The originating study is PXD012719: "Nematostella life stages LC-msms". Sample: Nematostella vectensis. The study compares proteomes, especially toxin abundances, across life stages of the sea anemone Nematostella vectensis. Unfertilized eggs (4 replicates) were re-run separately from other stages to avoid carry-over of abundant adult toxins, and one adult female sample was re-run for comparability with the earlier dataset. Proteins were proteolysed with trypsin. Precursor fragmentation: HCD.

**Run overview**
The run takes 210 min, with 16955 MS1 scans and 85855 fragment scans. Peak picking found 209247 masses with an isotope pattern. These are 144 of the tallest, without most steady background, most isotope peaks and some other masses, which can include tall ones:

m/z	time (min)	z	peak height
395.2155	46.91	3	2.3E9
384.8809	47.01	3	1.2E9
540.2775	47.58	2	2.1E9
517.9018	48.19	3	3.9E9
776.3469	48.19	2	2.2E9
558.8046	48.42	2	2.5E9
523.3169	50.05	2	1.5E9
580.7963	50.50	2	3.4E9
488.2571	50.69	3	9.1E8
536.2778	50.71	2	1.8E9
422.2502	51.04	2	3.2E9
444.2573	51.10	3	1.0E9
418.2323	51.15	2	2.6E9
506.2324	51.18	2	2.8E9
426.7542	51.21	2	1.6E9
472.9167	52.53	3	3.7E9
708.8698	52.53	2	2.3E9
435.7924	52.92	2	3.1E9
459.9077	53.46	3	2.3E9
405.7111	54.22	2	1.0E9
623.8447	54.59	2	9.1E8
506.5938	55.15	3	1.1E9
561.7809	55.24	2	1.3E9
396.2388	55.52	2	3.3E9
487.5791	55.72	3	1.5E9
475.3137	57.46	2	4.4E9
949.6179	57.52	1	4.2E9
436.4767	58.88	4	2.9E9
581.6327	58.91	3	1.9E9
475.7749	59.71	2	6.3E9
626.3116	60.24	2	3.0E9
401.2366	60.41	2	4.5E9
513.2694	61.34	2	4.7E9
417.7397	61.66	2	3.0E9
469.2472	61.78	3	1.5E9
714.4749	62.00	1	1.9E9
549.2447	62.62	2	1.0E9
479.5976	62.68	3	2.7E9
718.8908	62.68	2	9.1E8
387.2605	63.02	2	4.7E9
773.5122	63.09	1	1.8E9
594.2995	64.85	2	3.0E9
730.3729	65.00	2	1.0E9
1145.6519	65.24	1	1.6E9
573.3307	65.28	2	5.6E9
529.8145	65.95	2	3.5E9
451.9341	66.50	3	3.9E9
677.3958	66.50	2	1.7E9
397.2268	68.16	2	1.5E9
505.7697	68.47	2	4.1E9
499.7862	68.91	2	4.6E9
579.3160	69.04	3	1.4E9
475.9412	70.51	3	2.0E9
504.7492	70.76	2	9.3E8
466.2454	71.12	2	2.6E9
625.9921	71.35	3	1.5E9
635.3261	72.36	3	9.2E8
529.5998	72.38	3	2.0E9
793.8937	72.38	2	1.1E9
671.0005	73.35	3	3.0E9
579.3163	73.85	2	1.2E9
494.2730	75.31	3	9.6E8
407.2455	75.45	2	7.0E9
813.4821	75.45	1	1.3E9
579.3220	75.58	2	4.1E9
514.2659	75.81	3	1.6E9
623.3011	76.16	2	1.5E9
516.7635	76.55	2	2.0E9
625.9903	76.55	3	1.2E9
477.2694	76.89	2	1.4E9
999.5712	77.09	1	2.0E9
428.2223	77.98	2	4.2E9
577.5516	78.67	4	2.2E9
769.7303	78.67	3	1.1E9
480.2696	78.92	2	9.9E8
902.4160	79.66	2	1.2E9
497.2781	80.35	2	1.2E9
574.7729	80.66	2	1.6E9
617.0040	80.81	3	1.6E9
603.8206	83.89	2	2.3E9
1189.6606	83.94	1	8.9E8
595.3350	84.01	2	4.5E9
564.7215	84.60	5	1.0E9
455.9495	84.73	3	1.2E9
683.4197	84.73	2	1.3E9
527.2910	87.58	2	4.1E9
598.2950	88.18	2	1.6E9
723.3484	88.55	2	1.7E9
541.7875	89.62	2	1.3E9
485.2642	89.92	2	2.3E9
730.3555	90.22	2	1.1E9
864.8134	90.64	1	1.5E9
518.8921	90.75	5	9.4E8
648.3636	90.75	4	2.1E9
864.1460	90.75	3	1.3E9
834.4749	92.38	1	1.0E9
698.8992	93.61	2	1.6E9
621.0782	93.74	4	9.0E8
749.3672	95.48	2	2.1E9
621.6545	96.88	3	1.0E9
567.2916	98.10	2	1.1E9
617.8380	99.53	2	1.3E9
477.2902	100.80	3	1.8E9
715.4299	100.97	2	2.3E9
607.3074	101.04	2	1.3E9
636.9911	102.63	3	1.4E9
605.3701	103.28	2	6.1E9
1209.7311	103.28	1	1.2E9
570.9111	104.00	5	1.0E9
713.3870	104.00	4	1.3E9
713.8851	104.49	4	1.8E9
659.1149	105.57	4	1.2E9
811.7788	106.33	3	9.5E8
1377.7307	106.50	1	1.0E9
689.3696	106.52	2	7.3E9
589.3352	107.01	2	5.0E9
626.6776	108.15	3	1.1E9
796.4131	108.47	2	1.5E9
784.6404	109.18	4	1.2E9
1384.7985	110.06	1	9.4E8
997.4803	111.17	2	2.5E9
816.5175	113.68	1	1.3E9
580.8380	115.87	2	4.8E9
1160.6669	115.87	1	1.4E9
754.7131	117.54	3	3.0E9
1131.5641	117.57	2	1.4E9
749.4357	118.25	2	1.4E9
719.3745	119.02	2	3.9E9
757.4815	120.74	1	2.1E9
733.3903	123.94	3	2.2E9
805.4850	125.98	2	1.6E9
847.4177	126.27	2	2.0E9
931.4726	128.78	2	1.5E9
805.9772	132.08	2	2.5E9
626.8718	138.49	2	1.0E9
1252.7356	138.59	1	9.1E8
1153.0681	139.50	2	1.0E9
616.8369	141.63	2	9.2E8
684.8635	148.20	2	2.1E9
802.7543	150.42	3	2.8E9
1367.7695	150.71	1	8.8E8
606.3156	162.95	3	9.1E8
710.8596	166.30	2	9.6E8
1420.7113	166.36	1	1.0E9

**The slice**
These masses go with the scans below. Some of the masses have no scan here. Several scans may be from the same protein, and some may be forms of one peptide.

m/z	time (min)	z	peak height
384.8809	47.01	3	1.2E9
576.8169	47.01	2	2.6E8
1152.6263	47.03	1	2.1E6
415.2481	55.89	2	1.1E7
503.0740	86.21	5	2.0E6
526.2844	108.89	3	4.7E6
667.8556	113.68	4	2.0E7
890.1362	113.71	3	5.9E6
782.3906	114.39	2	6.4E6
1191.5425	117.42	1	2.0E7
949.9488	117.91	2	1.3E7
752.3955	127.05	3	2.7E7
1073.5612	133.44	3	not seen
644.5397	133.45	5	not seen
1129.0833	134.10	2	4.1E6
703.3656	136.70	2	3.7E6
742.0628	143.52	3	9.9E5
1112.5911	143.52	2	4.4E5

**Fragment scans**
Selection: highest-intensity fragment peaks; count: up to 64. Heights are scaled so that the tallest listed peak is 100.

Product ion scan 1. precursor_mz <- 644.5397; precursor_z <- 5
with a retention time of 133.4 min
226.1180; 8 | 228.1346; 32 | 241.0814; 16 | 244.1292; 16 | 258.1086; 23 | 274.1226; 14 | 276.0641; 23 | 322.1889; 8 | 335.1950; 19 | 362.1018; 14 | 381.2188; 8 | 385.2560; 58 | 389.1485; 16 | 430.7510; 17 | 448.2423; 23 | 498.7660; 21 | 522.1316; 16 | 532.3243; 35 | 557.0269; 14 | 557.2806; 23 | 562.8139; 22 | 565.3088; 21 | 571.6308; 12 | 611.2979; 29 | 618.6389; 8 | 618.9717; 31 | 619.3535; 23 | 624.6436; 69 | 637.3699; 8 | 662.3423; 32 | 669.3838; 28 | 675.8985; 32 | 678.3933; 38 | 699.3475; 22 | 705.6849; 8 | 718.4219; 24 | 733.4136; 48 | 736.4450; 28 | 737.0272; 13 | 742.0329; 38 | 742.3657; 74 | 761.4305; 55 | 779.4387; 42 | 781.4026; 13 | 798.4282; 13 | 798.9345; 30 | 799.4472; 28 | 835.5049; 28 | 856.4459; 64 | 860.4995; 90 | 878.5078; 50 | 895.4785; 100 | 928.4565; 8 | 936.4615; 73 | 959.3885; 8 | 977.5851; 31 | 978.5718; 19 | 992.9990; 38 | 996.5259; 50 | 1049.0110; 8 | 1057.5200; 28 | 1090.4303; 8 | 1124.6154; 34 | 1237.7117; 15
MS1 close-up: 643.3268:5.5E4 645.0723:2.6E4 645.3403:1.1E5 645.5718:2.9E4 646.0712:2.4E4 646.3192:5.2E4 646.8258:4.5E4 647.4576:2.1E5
Candidate sequences:
1) (+43.01)-VTLAHLTVVQELC(+57.02)DMDLLKTPEHFPIR (0.85)
Matched peaks: 226.1180 b2-H2O, 228.1346 VQ internal, 244.1292 b2, 258.1086 QE internal, 274.1226 LC(+57.02) internal, 276.0641 C(+57.02)D internal, 322.1889 LAH internal, 335.1950 y5++, 362.1018 DMD internal, 381.2188 b7-H2O++, 385.2560 y3, 389.1485 LC(+57.02)D internal, 430.7510 b8-H2O++, 448.2423 y7++, 498.7660 y8++, 522.1316 C(+57.02)DMD internal, 532.3243 y4, 562.8139 y9++, 565.3088 b5, 619.3535 y10++, 624.6436 y15+++, 662.3423 y16+++, 669.3838 y5, 675.8985 y11++, 678.3933 b6, 733.4136 y12++, 761.4305 b7-H2O, 779.4387 b7, 781.4026 y6-NH3, 798.4282 y6, 798.9345 y13++, 856.4459 y14++, 860.4995 b8-H2O, 878.5078 b8, 895.4785 y7, 936.4615 y15++, 977.5851 b9, 992.9990 y16++, 996.5259 y8, 1049.0110 y17-NH3++, 1057.5200 y17++, 1124.6154 y9, 1237.7117 y10

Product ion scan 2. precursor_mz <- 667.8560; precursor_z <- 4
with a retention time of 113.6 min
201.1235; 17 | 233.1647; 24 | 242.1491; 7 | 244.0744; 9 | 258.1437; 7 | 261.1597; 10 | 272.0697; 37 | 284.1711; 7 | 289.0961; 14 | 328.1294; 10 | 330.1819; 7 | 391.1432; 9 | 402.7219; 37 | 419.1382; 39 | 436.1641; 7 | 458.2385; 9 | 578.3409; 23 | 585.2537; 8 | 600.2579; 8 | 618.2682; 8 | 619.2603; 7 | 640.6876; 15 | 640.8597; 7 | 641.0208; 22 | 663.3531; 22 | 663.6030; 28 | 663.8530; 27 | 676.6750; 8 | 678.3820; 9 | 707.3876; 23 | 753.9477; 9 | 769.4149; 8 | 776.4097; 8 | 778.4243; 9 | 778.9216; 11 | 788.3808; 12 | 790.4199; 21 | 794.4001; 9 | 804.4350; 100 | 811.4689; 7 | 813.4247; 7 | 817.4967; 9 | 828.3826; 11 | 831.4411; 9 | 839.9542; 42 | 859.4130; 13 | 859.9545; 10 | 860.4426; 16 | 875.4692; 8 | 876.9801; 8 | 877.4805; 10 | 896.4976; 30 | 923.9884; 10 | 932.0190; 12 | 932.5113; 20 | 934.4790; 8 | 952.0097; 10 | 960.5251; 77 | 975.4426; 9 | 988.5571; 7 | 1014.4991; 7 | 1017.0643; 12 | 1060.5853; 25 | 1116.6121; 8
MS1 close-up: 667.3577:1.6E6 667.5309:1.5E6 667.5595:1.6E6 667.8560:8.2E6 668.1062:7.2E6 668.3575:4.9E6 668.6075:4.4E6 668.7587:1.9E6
Candidate sequences:
1) QC(+57.02)FLSLGALVNRITYQPEFKQR (0.99)
Matched peaks: 201.1235 LS internal, 233.1647 FL-CO internal, 242.1491 LGA internal, 258.1437 SLG internal, 261.1597 FL internal, 272.0697 b2-NH3, 289.0961 b2, 402.7219 y6++, 419.1382 b3-NH3, 436.1641 b3, 458.2385 y7-NH3++, 578.3409 y4, 618.2682 b5-H2O, 619.2603 b5-NH3, 640.6876 y16+++, 641.0208 y16+++ isotope, 663.3531 p-H2O++++, 663.6030 p-NH3++++, 663.8530 p-NH3++++ isotope, 678.3820 y17+++, 707.3876 y5, 778.4243 b14-H2O++, 778.9216 b14-NH3++, 788.3808 b7-H2O, 790.4199 y12++, 804.4350 y6, 831.4411 y13-NH3++, 839.9542 y13++, 859.4130 b8-H2O, 859.9545 b15-H2O++, 860.4426 b15-NH3++, 896.4976 y14++, 923.9884 b16-H2O++, 932.0190 y15++, 952.0097 y16-NH3++, 960.5251 y16++, 1017.0643 y17++, 1060.5853 y18++

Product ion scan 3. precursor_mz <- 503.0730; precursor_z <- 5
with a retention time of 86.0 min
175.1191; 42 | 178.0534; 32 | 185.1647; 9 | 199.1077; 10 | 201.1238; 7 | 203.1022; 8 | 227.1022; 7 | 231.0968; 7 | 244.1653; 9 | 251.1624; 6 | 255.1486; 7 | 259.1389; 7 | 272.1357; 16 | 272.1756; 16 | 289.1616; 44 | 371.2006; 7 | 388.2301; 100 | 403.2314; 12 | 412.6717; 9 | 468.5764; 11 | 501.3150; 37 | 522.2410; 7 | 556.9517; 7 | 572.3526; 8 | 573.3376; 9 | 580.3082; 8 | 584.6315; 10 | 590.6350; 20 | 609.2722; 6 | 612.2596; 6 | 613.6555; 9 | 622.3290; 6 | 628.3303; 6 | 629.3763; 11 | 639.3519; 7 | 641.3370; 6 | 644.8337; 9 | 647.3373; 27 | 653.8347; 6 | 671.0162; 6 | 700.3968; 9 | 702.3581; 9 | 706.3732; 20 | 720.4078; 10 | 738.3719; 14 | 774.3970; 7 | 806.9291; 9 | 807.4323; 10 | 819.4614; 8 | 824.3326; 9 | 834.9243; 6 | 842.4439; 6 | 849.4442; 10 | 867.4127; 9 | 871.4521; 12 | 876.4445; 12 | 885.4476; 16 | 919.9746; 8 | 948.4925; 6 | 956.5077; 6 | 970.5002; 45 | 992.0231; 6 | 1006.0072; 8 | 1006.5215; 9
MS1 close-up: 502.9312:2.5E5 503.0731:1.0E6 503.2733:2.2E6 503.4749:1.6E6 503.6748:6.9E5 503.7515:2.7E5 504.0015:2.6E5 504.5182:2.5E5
Candidate sequences:
1) TPEHFPIRRQC(+57.02)FLSLGALVNR (0.90)
Matched peaks: 175.1191 y1, 199.1077 b2, 201.1238 LS internal, 227.1022 PE internal, 251.1624 y4++, 272.1357 y2-NH3, 289.1616 y2, 371.2006 y3-NH3, 388.2301 y3, 501.3150 y4, 572.3526 y5, 590.6350 b14+++, 628.3303 b15+++, 629.3763 y6, 647.3373 b16+++, 671.0162 b17+++, 876.4445 b14-H2O++, 885.4476 b14++, 970.5002 b16++

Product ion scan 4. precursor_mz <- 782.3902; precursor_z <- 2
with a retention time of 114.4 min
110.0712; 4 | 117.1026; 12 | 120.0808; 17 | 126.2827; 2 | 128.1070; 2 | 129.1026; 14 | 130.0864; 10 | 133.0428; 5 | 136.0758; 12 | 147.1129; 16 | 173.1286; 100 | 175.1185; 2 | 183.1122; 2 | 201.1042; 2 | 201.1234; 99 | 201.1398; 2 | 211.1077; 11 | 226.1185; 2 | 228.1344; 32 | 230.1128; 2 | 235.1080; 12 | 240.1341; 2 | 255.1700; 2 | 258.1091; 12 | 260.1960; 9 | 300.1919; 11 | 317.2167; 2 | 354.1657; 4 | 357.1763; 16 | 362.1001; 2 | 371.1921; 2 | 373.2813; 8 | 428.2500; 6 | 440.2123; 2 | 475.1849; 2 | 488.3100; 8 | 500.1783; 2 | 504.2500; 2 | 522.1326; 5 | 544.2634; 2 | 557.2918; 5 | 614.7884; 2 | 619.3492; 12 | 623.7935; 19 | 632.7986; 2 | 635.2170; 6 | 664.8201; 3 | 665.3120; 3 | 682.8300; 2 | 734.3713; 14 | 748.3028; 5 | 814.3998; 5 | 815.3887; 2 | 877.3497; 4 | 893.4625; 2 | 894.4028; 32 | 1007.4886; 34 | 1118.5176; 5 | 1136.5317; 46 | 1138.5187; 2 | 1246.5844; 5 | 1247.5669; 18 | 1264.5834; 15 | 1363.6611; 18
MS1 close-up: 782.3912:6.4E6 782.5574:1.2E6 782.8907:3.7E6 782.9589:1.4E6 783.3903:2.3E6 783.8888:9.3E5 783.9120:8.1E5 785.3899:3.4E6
Candidate sequences:
1) TVVQELC(+57.02)DMDLLK (0.99)
Matched peaks: 129.1026 y1-H2O, 130.0864 y1-NH3, 133.0428 imm(C(cam)), 147.1129 y1, 173.1286 a2, 183.1122 b2-H2O, 201.1234 b2, 228.1344 VQ internal, 230.1128 QE-CO internal, 258.1091 QE internal, 260.1960 y2, 300.1919 b3, 357.1763 VQE internal, 362.1001 DMD internal, 371.1921 QEL internal, 373.2813 y3, 428.2500 b4, 475.1849 DMDL internal, 488.3100 y4, 504.2500 y8++, 522.1326 C(+57.02)DMD internal, 557.2918 b5, 619.3492 y5, 623.7935 y10-H2O++, 632.7986 y10++, 734.3713 y6, 894.4028 y7, 1007.4886 y8, 1118.5176 y9-H2O, 1136.5317 y9, 1246.5844 y10-H2O, 1247.5669 y10-NH3, 1264.5834 y10, 1363.6611 y11

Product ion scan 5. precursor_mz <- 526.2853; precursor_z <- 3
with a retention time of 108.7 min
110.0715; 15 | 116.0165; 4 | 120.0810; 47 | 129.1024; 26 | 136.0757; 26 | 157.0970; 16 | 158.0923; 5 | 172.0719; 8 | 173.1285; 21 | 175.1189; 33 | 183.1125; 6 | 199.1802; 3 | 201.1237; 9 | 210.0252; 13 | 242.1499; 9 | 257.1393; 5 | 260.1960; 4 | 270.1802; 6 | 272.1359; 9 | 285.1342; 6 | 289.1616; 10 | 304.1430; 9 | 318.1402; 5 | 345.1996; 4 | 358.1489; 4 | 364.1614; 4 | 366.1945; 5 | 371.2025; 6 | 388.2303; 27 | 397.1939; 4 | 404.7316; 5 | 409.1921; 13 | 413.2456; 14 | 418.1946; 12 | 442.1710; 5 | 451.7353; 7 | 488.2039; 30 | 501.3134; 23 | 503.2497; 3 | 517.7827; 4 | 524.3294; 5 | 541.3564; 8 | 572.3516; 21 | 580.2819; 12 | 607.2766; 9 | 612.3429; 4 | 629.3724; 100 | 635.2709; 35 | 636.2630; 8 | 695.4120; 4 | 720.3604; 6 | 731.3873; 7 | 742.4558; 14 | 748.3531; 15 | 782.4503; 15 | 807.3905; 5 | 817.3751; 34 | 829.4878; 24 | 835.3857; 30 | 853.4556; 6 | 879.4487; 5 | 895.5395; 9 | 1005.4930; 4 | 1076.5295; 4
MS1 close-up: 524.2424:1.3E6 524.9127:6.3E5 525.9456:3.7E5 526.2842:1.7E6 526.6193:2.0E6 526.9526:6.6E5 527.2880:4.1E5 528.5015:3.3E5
Against scan 3, the neutral mass is about 934.49 Da lighter. Shared peaks include scan 3's y1, y2, y3, y4, y5 and y6. Shifted by that mass, divided by the ion's charge: that scan's b14++ to 418.1946 (b6++ here), b16++ to 503.2497 (b8++ here).
Candidate sequences:
1) (+43.01)-RQC(+57.02)FLSLGALVNR (0.80)
Matched peaks: 120.0810 imm(F), 158.0923 y1-NH3, 173.1285 LS-CO internal, 175.1189 y1, 183.1125 LS-H2O internal, 201.1237 LS internal, 242.1499 LGA internal, 272.1359 y2-NH3, 289.1616 y2, 318.1402 b4++, 371.2025 y3-NH3, 388.2303 y3, 409.1921 b6-H2O++, 418.1946 b6++, 488.2039 b3, 501.3134 y4, 503.2497 b8++, 572.3516 y5, 607.2766 a4, 612.3429 y6-NH3, 629.3724 y6, 635.2709 b4, 720.3604 a5, 742.4558 y7, 748.3531 b5, 807.3905 a6, 817.3751 b6-H2O, 829.4878 y8, 835.3857 b6, 1005.4930 b8, 1076.5295 b9

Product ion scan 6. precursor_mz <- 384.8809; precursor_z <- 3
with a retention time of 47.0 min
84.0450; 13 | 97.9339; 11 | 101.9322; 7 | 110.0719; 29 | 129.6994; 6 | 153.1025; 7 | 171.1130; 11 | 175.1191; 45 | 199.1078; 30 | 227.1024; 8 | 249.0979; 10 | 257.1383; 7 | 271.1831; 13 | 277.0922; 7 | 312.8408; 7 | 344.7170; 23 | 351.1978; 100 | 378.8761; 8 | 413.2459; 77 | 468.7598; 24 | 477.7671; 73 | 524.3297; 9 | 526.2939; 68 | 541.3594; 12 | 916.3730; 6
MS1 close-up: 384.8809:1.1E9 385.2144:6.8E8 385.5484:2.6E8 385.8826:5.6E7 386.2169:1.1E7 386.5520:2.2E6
Candidate sequences:
1) TPEHFPIRR (0.99)
Matched peaks: 84.0450 imm(E-H2O), 110.0719 imm(H), 171.1130 a2, 175.1191 y1, 199.1078 b2, 227.1024 PE internal, 271.1831 y4++, 344.7170 y5++, 351.1978 y8+++, 378.8761 p-H2O+++, 413.2459 y6++, 468.7598 y7-H2O++, 477.7671 y7++, 524.3297 y4-NH3, 526.2939 y8++, 541.3594 y4

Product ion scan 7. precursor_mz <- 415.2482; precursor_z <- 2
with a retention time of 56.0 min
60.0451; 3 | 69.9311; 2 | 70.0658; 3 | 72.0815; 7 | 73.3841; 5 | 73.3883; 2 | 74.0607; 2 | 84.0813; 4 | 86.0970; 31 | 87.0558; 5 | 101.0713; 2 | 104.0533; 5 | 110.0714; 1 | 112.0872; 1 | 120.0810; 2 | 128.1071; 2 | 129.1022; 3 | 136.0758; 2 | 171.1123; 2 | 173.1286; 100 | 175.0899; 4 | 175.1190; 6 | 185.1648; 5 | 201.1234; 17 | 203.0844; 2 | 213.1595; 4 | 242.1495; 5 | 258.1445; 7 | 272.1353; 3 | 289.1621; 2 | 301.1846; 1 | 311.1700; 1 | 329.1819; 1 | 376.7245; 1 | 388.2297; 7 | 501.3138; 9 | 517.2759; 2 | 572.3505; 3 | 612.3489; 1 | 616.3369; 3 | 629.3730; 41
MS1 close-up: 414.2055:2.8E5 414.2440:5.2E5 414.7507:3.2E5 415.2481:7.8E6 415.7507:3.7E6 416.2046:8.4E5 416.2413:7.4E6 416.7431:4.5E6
Compared with scan 3, the neutral mass is about 1681.85 Da lighter. The peaks in common include that scan's y1, y2, y3, y4, y5 and y6.
Candidate sequences:
1) SLGALVNR (0.99)
Matched peaks: 60.0451 a1, 72.0815 imm(V), 86.0970 imm(L/I), 87.0558 imm(N), 112.0872 imm(R-NH3), 171.1123 LG internal, 173.1286 a2, 175.1190 y1, 185.1648 LV-CO internal, 201.1234 b2, 213.1595 LV internal, 242.1495 LGA internal, 258.1445 b3, 272.1353 y2-NH3, 289.1621 y2, 301.1846 a4, 311.1700 b4-H2O, 329.1819 b4, 388.2297 y3, 501.3138 y4, 572.3505 y5, 612.3489 y6-NH3, 629.3730 y6

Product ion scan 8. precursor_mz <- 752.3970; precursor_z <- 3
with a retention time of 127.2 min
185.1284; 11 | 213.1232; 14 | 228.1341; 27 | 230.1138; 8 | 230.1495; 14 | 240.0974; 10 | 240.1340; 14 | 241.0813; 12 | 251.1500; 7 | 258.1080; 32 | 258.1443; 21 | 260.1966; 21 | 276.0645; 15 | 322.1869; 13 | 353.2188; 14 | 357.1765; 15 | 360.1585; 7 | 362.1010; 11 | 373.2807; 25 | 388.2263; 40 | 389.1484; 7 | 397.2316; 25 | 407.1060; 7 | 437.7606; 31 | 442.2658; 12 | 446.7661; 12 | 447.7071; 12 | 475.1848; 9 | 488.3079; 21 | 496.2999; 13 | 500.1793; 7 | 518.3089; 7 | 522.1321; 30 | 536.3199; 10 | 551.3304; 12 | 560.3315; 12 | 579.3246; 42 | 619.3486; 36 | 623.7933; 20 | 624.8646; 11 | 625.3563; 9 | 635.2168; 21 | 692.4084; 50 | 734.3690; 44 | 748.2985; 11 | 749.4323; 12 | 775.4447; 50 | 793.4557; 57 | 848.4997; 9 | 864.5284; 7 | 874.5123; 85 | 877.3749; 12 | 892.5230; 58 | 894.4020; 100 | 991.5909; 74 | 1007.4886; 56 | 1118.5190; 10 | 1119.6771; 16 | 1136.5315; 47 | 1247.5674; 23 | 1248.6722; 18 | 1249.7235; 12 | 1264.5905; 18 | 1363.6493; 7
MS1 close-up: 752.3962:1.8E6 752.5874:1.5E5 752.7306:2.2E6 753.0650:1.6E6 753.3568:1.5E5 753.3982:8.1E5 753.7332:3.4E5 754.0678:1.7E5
Against scan 4, this peptide measures about 691.40 Da heavier. The peaks in common include that scan's y4, y5, y6, y7, y8, y9, y10 and y11. Shifted by that mass: that scan's b2 to 892.5230 (b8 here), b3 to 991.5909 (b9 here).
Candidate sequences:
1) (+57.02)-VTLAHLTVVQELC(+57.02)DMDLLK (0.65)
Matched peaks: 185.1284 LA internal, 228.1341 VQ internal, 230.1138 QE-CO internal, 230.1495 a2, 240.0974 QE-H2O internal, 240.1340 b2-H2O, 251.1500 HL internal, 258.1080 QE internal, 258.1443 b2, 260.1966 y2, 276.0645 C(+57.02)D internal, 322.1869 LAH internal, 353.2188 b3-H2O, 357.1765 VQE internal, 360.1585 MDL internal, 362.1010 DMD internal, 373.2807 y3, 388.2263 b7-H2O++, 389.1484 LC(+57.02)D internal, 397.2316 b7++, 407.1060 C(+57.02)DM internal, 437.7606 b8-H2O++, 442.2658 b4, 446.7661 b8++, 447.7071 y7++, 475.1848 DMDL internal, 488.3079 y4, 496.2999 b9++, 522.1321 C(+57.02)DMD internal, 551.3304 a5, 560.3315 b10++, 579.3246 b5, 619.3486 y5, 623.7933 y10-H2O++, 692.4084 b6, 734.3690 y6, 775.4447 b7-H2O, 793.4557 b7, 864.5284 a8, 874.5123 b8-H2O, 877.3749 y7-NH3, 892.5230 b8, 894.4020 y7, 991.5909 b9, 1007.4886 y8, 1118.5190 y9-H2O, 1136.5315 y9, 1247.5674 y10-NH3, 1264.5905 y10, 1363.6493 y11

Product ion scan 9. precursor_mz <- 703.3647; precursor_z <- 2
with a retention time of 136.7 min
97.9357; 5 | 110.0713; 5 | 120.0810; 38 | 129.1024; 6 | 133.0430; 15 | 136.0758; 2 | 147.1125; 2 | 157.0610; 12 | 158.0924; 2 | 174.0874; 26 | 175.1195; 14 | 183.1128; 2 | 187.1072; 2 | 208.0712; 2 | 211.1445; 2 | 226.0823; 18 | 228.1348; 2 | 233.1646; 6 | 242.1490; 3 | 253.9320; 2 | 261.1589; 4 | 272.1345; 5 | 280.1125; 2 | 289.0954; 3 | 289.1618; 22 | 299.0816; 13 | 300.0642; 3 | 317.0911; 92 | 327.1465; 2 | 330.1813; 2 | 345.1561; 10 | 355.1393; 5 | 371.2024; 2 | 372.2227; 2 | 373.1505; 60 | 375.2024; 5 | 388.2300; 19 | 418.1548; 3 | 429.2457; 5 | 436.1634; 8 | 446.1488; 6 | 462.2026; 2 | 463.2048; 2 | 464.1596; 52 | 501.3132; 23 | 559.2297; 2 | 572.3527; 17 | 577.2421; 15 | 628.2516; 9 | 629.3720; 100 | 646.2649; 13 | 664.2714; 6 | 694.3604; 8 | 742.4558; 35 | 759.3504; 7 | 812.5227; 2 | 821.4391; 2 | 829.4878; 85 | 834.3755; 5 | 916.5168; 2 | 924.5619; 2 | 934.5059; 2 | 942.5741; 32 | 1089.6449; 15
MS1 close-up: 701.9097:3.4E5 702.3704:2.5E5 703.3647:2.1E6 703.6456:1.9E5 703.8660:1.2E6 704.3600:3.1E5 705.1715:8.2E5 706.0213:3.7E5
Relative to scan 7, the neutral mass is about 576.23 Da heavier. The peaks in common include scan 7's y1, y2, y3, y4, y5 and y6. Moved by the same mass: scan 7's b3 to 834.3755 (b7 here).
Candidate sequences:
1) (+27.99)-QC(+57.02)FLSLGALVNR (0.90)
Matched peaks: 120.0810 imm(F), 133.0430 imm(C(cam)), 157.0610 b1, 158.0924 y1-NH3, 175.1195 y1, 233.1646 FL-CO internal, 242.1490 LGA internal, 261.1589 FL internal, 272.1345 y2-NH3, 289.0954 a2, 289.1618 y2, 299.0816 b2-H2O, 300.0642 b2-NH3, 317.0911 b2, 371.2024 y3-NH3, 388.2300 y3, 436.1634 a3, 446.1488 b3-H2O, 464.1596 b3, 501.3132 y4, 559.2297 b4-H2O, 572.3527 y5, 577.2421 b4, 629.3720 y6, 646.2649 b5-H2O, 664.2714 b5, 694.3604 p-H2O++, 742.4558 y7, 759.3504 b6-H2O, 829.4878 y8, 834.3755 b7, 924.5619 y9-H2O, 942.5741 y9, 1089.6449 y10

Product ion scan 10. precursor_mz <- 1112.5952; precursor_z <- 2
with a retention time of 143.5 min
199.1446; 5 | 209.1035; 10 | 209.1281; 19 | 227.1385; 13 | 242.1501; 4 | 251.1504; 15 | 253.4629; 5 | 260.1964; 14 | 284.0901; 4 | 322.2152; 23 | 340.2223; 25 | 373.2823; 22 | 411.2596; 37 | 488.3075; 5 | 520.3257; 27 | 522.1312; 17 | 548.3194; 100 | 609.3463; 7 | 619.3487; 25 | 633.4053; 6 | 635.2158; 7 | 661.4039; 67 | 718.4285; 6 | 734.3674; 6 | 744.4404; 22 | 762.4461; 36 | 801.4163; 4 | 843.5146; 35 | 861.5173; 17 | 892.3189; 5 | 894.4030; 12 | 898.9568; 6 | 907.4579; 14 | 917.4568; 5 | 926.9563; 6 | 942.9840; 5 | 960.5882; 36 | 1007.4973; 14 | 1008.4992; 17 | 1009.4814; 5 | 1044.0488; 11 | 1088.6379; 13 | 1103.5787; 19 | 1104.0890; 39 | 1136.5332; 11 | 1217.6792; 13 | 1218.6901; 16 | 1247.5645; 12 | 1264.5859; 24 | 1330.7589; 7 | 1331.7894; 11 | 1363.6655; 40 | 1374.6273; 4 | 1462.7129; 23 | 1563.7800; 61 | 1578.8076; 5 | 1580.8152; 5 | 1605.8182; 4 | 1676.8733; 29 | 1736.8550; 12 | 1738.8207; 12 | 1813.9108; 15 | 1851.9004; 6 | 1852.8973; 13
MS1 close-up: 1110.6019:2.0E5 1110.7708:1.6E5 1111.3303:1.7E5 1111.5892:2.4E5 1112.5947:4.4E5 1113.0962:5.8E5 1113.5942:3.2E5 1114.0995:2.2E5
Compared with scan 4, this peptide measures about 660.41 Da heavier. Shared peaks include scan 4's y4, y5, y6, y7, y8, y9, y10 and y11. Shifted by that mass: scan 4's b2 to 861.5173 (b8 here), b3 to 960.5882 (b9 here), b4 to 1088.6379 (b10 here), b5 to 1217.6792 (b11 here).
Candidate sequences:
1) (+26.02)-VTLAHLTVVQELC(+57.02)DMDLLK (0.90)
Matched peaks: 199.1446 a2, 209.1035 AH internal, 209.1281 b2-H2O, 227.1385 b2, 251.1504 HL internal, 260.1964 y2, 322.2152 b3-H2O, 340.2223 b3, 373.2823 y3, 411.2596 b4, 488.3075 y4, 520.3257 a5, 522.1312 C(+57.02)DMD internal, 548.3194 b5, 609.3463 b11++, 619.3487 y5, 633.4053 a6, 661.4039 b6, 734.3674 y6, 744.4404 b7-H2O, 762.4461 b7, 843.5146 b8-H2O, 861.5173 b8, 894.4030 y7, 898.9568 y15-NH3++, 907.4579 y15++, 917.4568 b16-H2O++, 942.9840 y16++, 960.5882 b9, 1007.4973 y8, 1008.4992 y8 isotope, 1088.6379 b10, 1103.5787 p-H2O++, 1104.0890 p-NH3++, 1136.5332 y9, 1217.6792 b11, 1218.6901 b11 isotope, 1247.5645 y10-NH3, 1264.5859 y10, 1330.7589 b12, 1363.6655 y11, 1462.7129 y12, 1563.7800 y13, 1605.8182 b14, 1676.8733 y14, 1736.8550 b15, 1813.9108 y15, 1851.9004 b16, 1852.8973 b16 isotope

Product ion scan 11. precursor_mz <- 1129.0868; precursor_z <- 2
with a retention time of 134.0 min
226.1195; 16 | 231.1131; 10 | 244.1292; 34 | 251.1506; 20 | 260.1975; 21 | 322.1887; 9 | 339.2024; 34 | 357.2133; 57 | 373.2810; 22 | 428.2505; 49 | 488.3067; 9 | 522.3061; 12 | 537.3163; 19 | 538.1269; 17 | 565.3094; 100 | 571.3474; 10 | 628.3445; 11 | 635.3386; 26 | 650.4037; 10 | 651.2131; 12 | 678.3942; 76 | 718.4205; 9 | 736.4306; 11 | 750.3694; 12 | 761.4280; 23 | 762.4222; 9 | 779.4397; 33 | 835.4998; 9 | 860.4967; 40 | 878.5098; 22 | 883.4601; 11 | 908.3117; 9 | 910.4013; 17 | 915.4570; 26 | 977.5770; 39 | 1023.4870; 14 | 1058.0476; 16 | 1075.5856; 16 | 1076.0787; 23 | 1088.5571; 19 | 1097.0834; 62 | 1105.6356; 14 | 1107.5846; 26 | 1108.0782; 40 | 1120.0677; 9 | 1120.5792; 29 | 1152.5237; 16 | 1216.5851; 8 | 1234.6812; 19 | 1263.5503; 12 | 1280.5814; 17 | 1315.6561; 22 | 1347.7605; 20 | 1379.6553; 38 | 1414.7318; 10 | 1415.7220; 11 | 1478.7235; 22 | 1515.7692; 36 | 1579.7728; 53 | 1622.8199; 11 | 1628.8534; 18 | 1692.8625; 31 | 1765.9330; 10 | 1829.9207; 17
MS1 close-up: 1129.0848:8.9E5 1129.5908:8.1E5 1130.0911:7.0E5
Compared with scan 1, the neutral mass is about 961.50 Da lighter. Recurring here: scan 1's b2, b5, b6, b7, b8 and b9.
Candidate sequences:
1) (+43.01)-VTLAHLTVVQELC(+57.02)DM(+15.99)DLLK (0.90)
Matched peaks: 226.1195 b2-H2O, 244.1292 b2, 251.1506 HL internal, 260.1975 y2, 322.1887 LAH internal, 339.2024 b3-H2O, 357.2133 b3, 373.2810 y3, 428.2505 b4, 488.3067 y4, 537.3163 a5, 538.1269 C(+57.02)DM(+15.99)D internal, 565.3094 b5, 571.3474 y5-CH4SO, 635.3386 y5, 678.3942 b6, 750.3694 y6, 761.4280 b7-H2O, 779.4397 b7, 860.4967 b8-H2O, 878.5098 b8, 883.4601 y15-CH4SO++, 910.4013 y7, 915.4570 y15++, 977.5770 b9, 1023.4870 y8, 1058.0476 y18++, 1097.0834 p-CH4SO++, 1105.6356 b10, 1120.0677 p-H2O++, 1120.5792 p-NH3++, 1152.5237 y9, 1216.5851 y10-CH4SO, 1234.6812 b11, 1263.5503 y10-NH3, 1280.5814 y10, 1315.6561 y11-CH4SO, 1347.7605 b12, 1379.6553 y11, 1414.7318 y12-CH4SO, 1478.7235 y12, 1515.7692 y13-CH4SO, 1579.7728 y13, 1622.8199 b14, 1628.8534 y14-CH4SO, 1692.8625 y14, 1829.9207 y15

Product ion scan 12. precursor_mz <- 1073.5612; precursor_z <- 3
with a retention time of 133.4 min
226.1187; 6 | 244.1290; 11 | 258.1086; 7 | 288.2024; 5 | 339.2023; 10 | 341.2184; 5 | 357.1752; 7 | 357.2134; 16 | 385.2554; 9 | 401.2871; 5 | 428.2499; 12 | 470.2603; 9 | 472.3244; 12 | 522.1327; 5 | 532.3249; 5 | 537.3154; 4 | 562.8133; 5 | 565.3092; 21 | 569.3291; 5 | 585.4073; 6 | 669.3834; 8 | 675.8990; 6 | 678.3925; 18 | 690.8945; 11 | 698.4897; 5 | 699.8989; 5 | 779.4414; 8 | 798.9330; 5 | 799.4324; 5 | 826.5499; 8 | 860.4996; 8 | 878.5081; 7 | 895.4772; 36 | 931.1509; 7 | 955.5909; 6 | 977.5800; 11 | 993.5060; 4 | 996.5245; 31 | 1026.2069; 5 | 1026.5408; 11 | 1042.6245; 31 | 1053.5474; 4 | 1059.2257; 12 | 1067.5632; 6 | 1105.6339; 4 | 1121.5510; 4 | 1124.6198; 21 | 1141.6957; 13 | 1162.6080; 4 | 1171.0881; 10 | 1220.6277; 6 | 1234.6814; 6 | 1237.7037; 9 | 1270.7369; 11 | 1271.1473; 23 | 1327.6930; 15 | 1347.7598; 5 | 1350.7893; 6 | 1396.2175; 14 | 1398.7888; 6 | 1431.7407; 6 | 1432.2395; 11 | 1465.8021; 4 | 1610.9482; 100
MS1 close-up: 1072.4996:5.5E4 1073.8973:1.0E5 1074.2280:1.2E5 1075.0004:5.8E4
The same neutral mass as scan 1, at another charge and at about the same time. Recurring here: scan 1's y5, y7, y8, y9, y9++, y10, y11++ and y13++.
Candidate sequences:
1) (+43.01)-VTLAHLTVVQELC(+57.02)DMDLLKTPEHFPIR (0.85)
Matched peaks: 226.1187 b2-H2O, 244.1290 b2, 258.1086 QE internal, 288.2024 y2, 339.2023 b3-H2O, 357.1752 VQE internal, 357.2134 b3, 385.2554 y3, 428.2499 b4, 470.2603 VQEL internal, 522.1327 C(+57.02)DMD internal, 532.3249 y4, 537.3154 a5, 562.8133 y9++, 565.3092 b5, 669.3834 y5, 675.8990 y11++, 678.3925 b6, 779.4414 b7, 798.9330 y13++, 799.4324 y13++ isotope, 860.4996 b8-H2O, 878.5081 b8, 895.4772 y7, 977.5800 b9, 996.5245 y8, 1026.2069 y26+++, 1026.5408 y26+++ isotope, 1067.5632 p-H2O+++, 1105.6339 b10, 1121.5510 y18++, 1124.6198 y9, 1162.6080 b20++, 1171.0881 y19++, 1220.6277 y20++, 1234.6814 b11, 1237.7037 y10, 1271.1473 y21++, 1327.6930 y22++, 1347.7598 b12, 1350.7893 y11, 1396.2175 y23++, 1431.7407 y24++, 1432.2395 y24++ isotope

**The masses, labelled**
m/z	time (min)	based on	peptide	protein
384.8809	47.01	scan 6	TPEHFPIRR	Vitellogenin (A7S177)
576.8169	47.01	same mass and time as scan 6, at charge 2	TPEHFPIRR	Vitellogenin (A7S177)
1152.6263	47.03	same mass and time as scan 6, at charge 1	TPEHFPIRR	Vitellogenin (A7S177)
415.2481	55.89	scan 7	SLGALVNR	Vitellogenin (A7S177)
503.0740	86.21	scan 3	TPEHFPIRRQC(+57.02)FLSLGALVNR	Vitellogenin (A7S177)
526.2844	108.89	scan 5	(+43.01)-RQC(+57.02)FLSLGALVNR (uncertain)	Vitellogenin (A7S177), if the peptide is right
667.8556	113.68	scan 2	QC(+57.02)FLSLGALVNRITYQPEFKQR	Vitellogenin (A7S177)
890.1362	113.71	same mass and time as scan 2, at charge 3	QC(+57.02)FLSLGALVNRITYQPEFKQR	Vitellogenin (A7S177)
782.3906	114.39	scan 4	TVVQELC(+57.02)DMDLLK	Vitellogenin (A7S177)
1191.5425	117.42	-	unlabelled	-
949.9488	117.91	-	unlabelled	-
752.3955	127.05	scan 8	(+57.02)-VTLAHLTVVQELC(+57.02)DMDLLK (uncertain)	Vitellogenin (A7S177), if the peptide is right
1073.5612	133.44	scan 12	(+43.01)-VTLAHLTVVQELC(+57.02)DMDLLKTPEHFPIR	Vitellogenin (A7S177)
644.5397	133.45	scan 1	(+43.01)-VTLAHLTVVQELC(+57.02)DMDLLKTPEHFPIR	Vitellogenin (A7S177)
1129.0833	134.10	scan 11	(+43.01)-VTLAHLTVVQELC(+57.02)DM(+15.99)DLLK	Vitellogenin (A7S177)
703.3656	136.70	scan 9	(+27.99)-QC(+57.02)FLSLGALVNR	Vitellogenin (A7S177)
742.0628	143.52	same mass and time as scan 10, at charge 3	(+26.02)-VTLAHLTVVQELC(+57.02)DMDLLK	Vitellogenin (A7S177)
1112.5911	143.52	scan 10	(+26.02)-VTLAHLTVVQELC(+57.02)DMDLLK	Vitellogenin (A7S177)

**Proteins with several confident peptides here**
- Scans 1, 2, 3, 4, 6, 7, 9, 10, 11 and 12: 8 peptides of Vitellogenin (NEMVEDRAFT_v1g205229, A7S177). These scans cover residues 487-536 of its 1488 residues. Scans 5 and 8 may belong here too.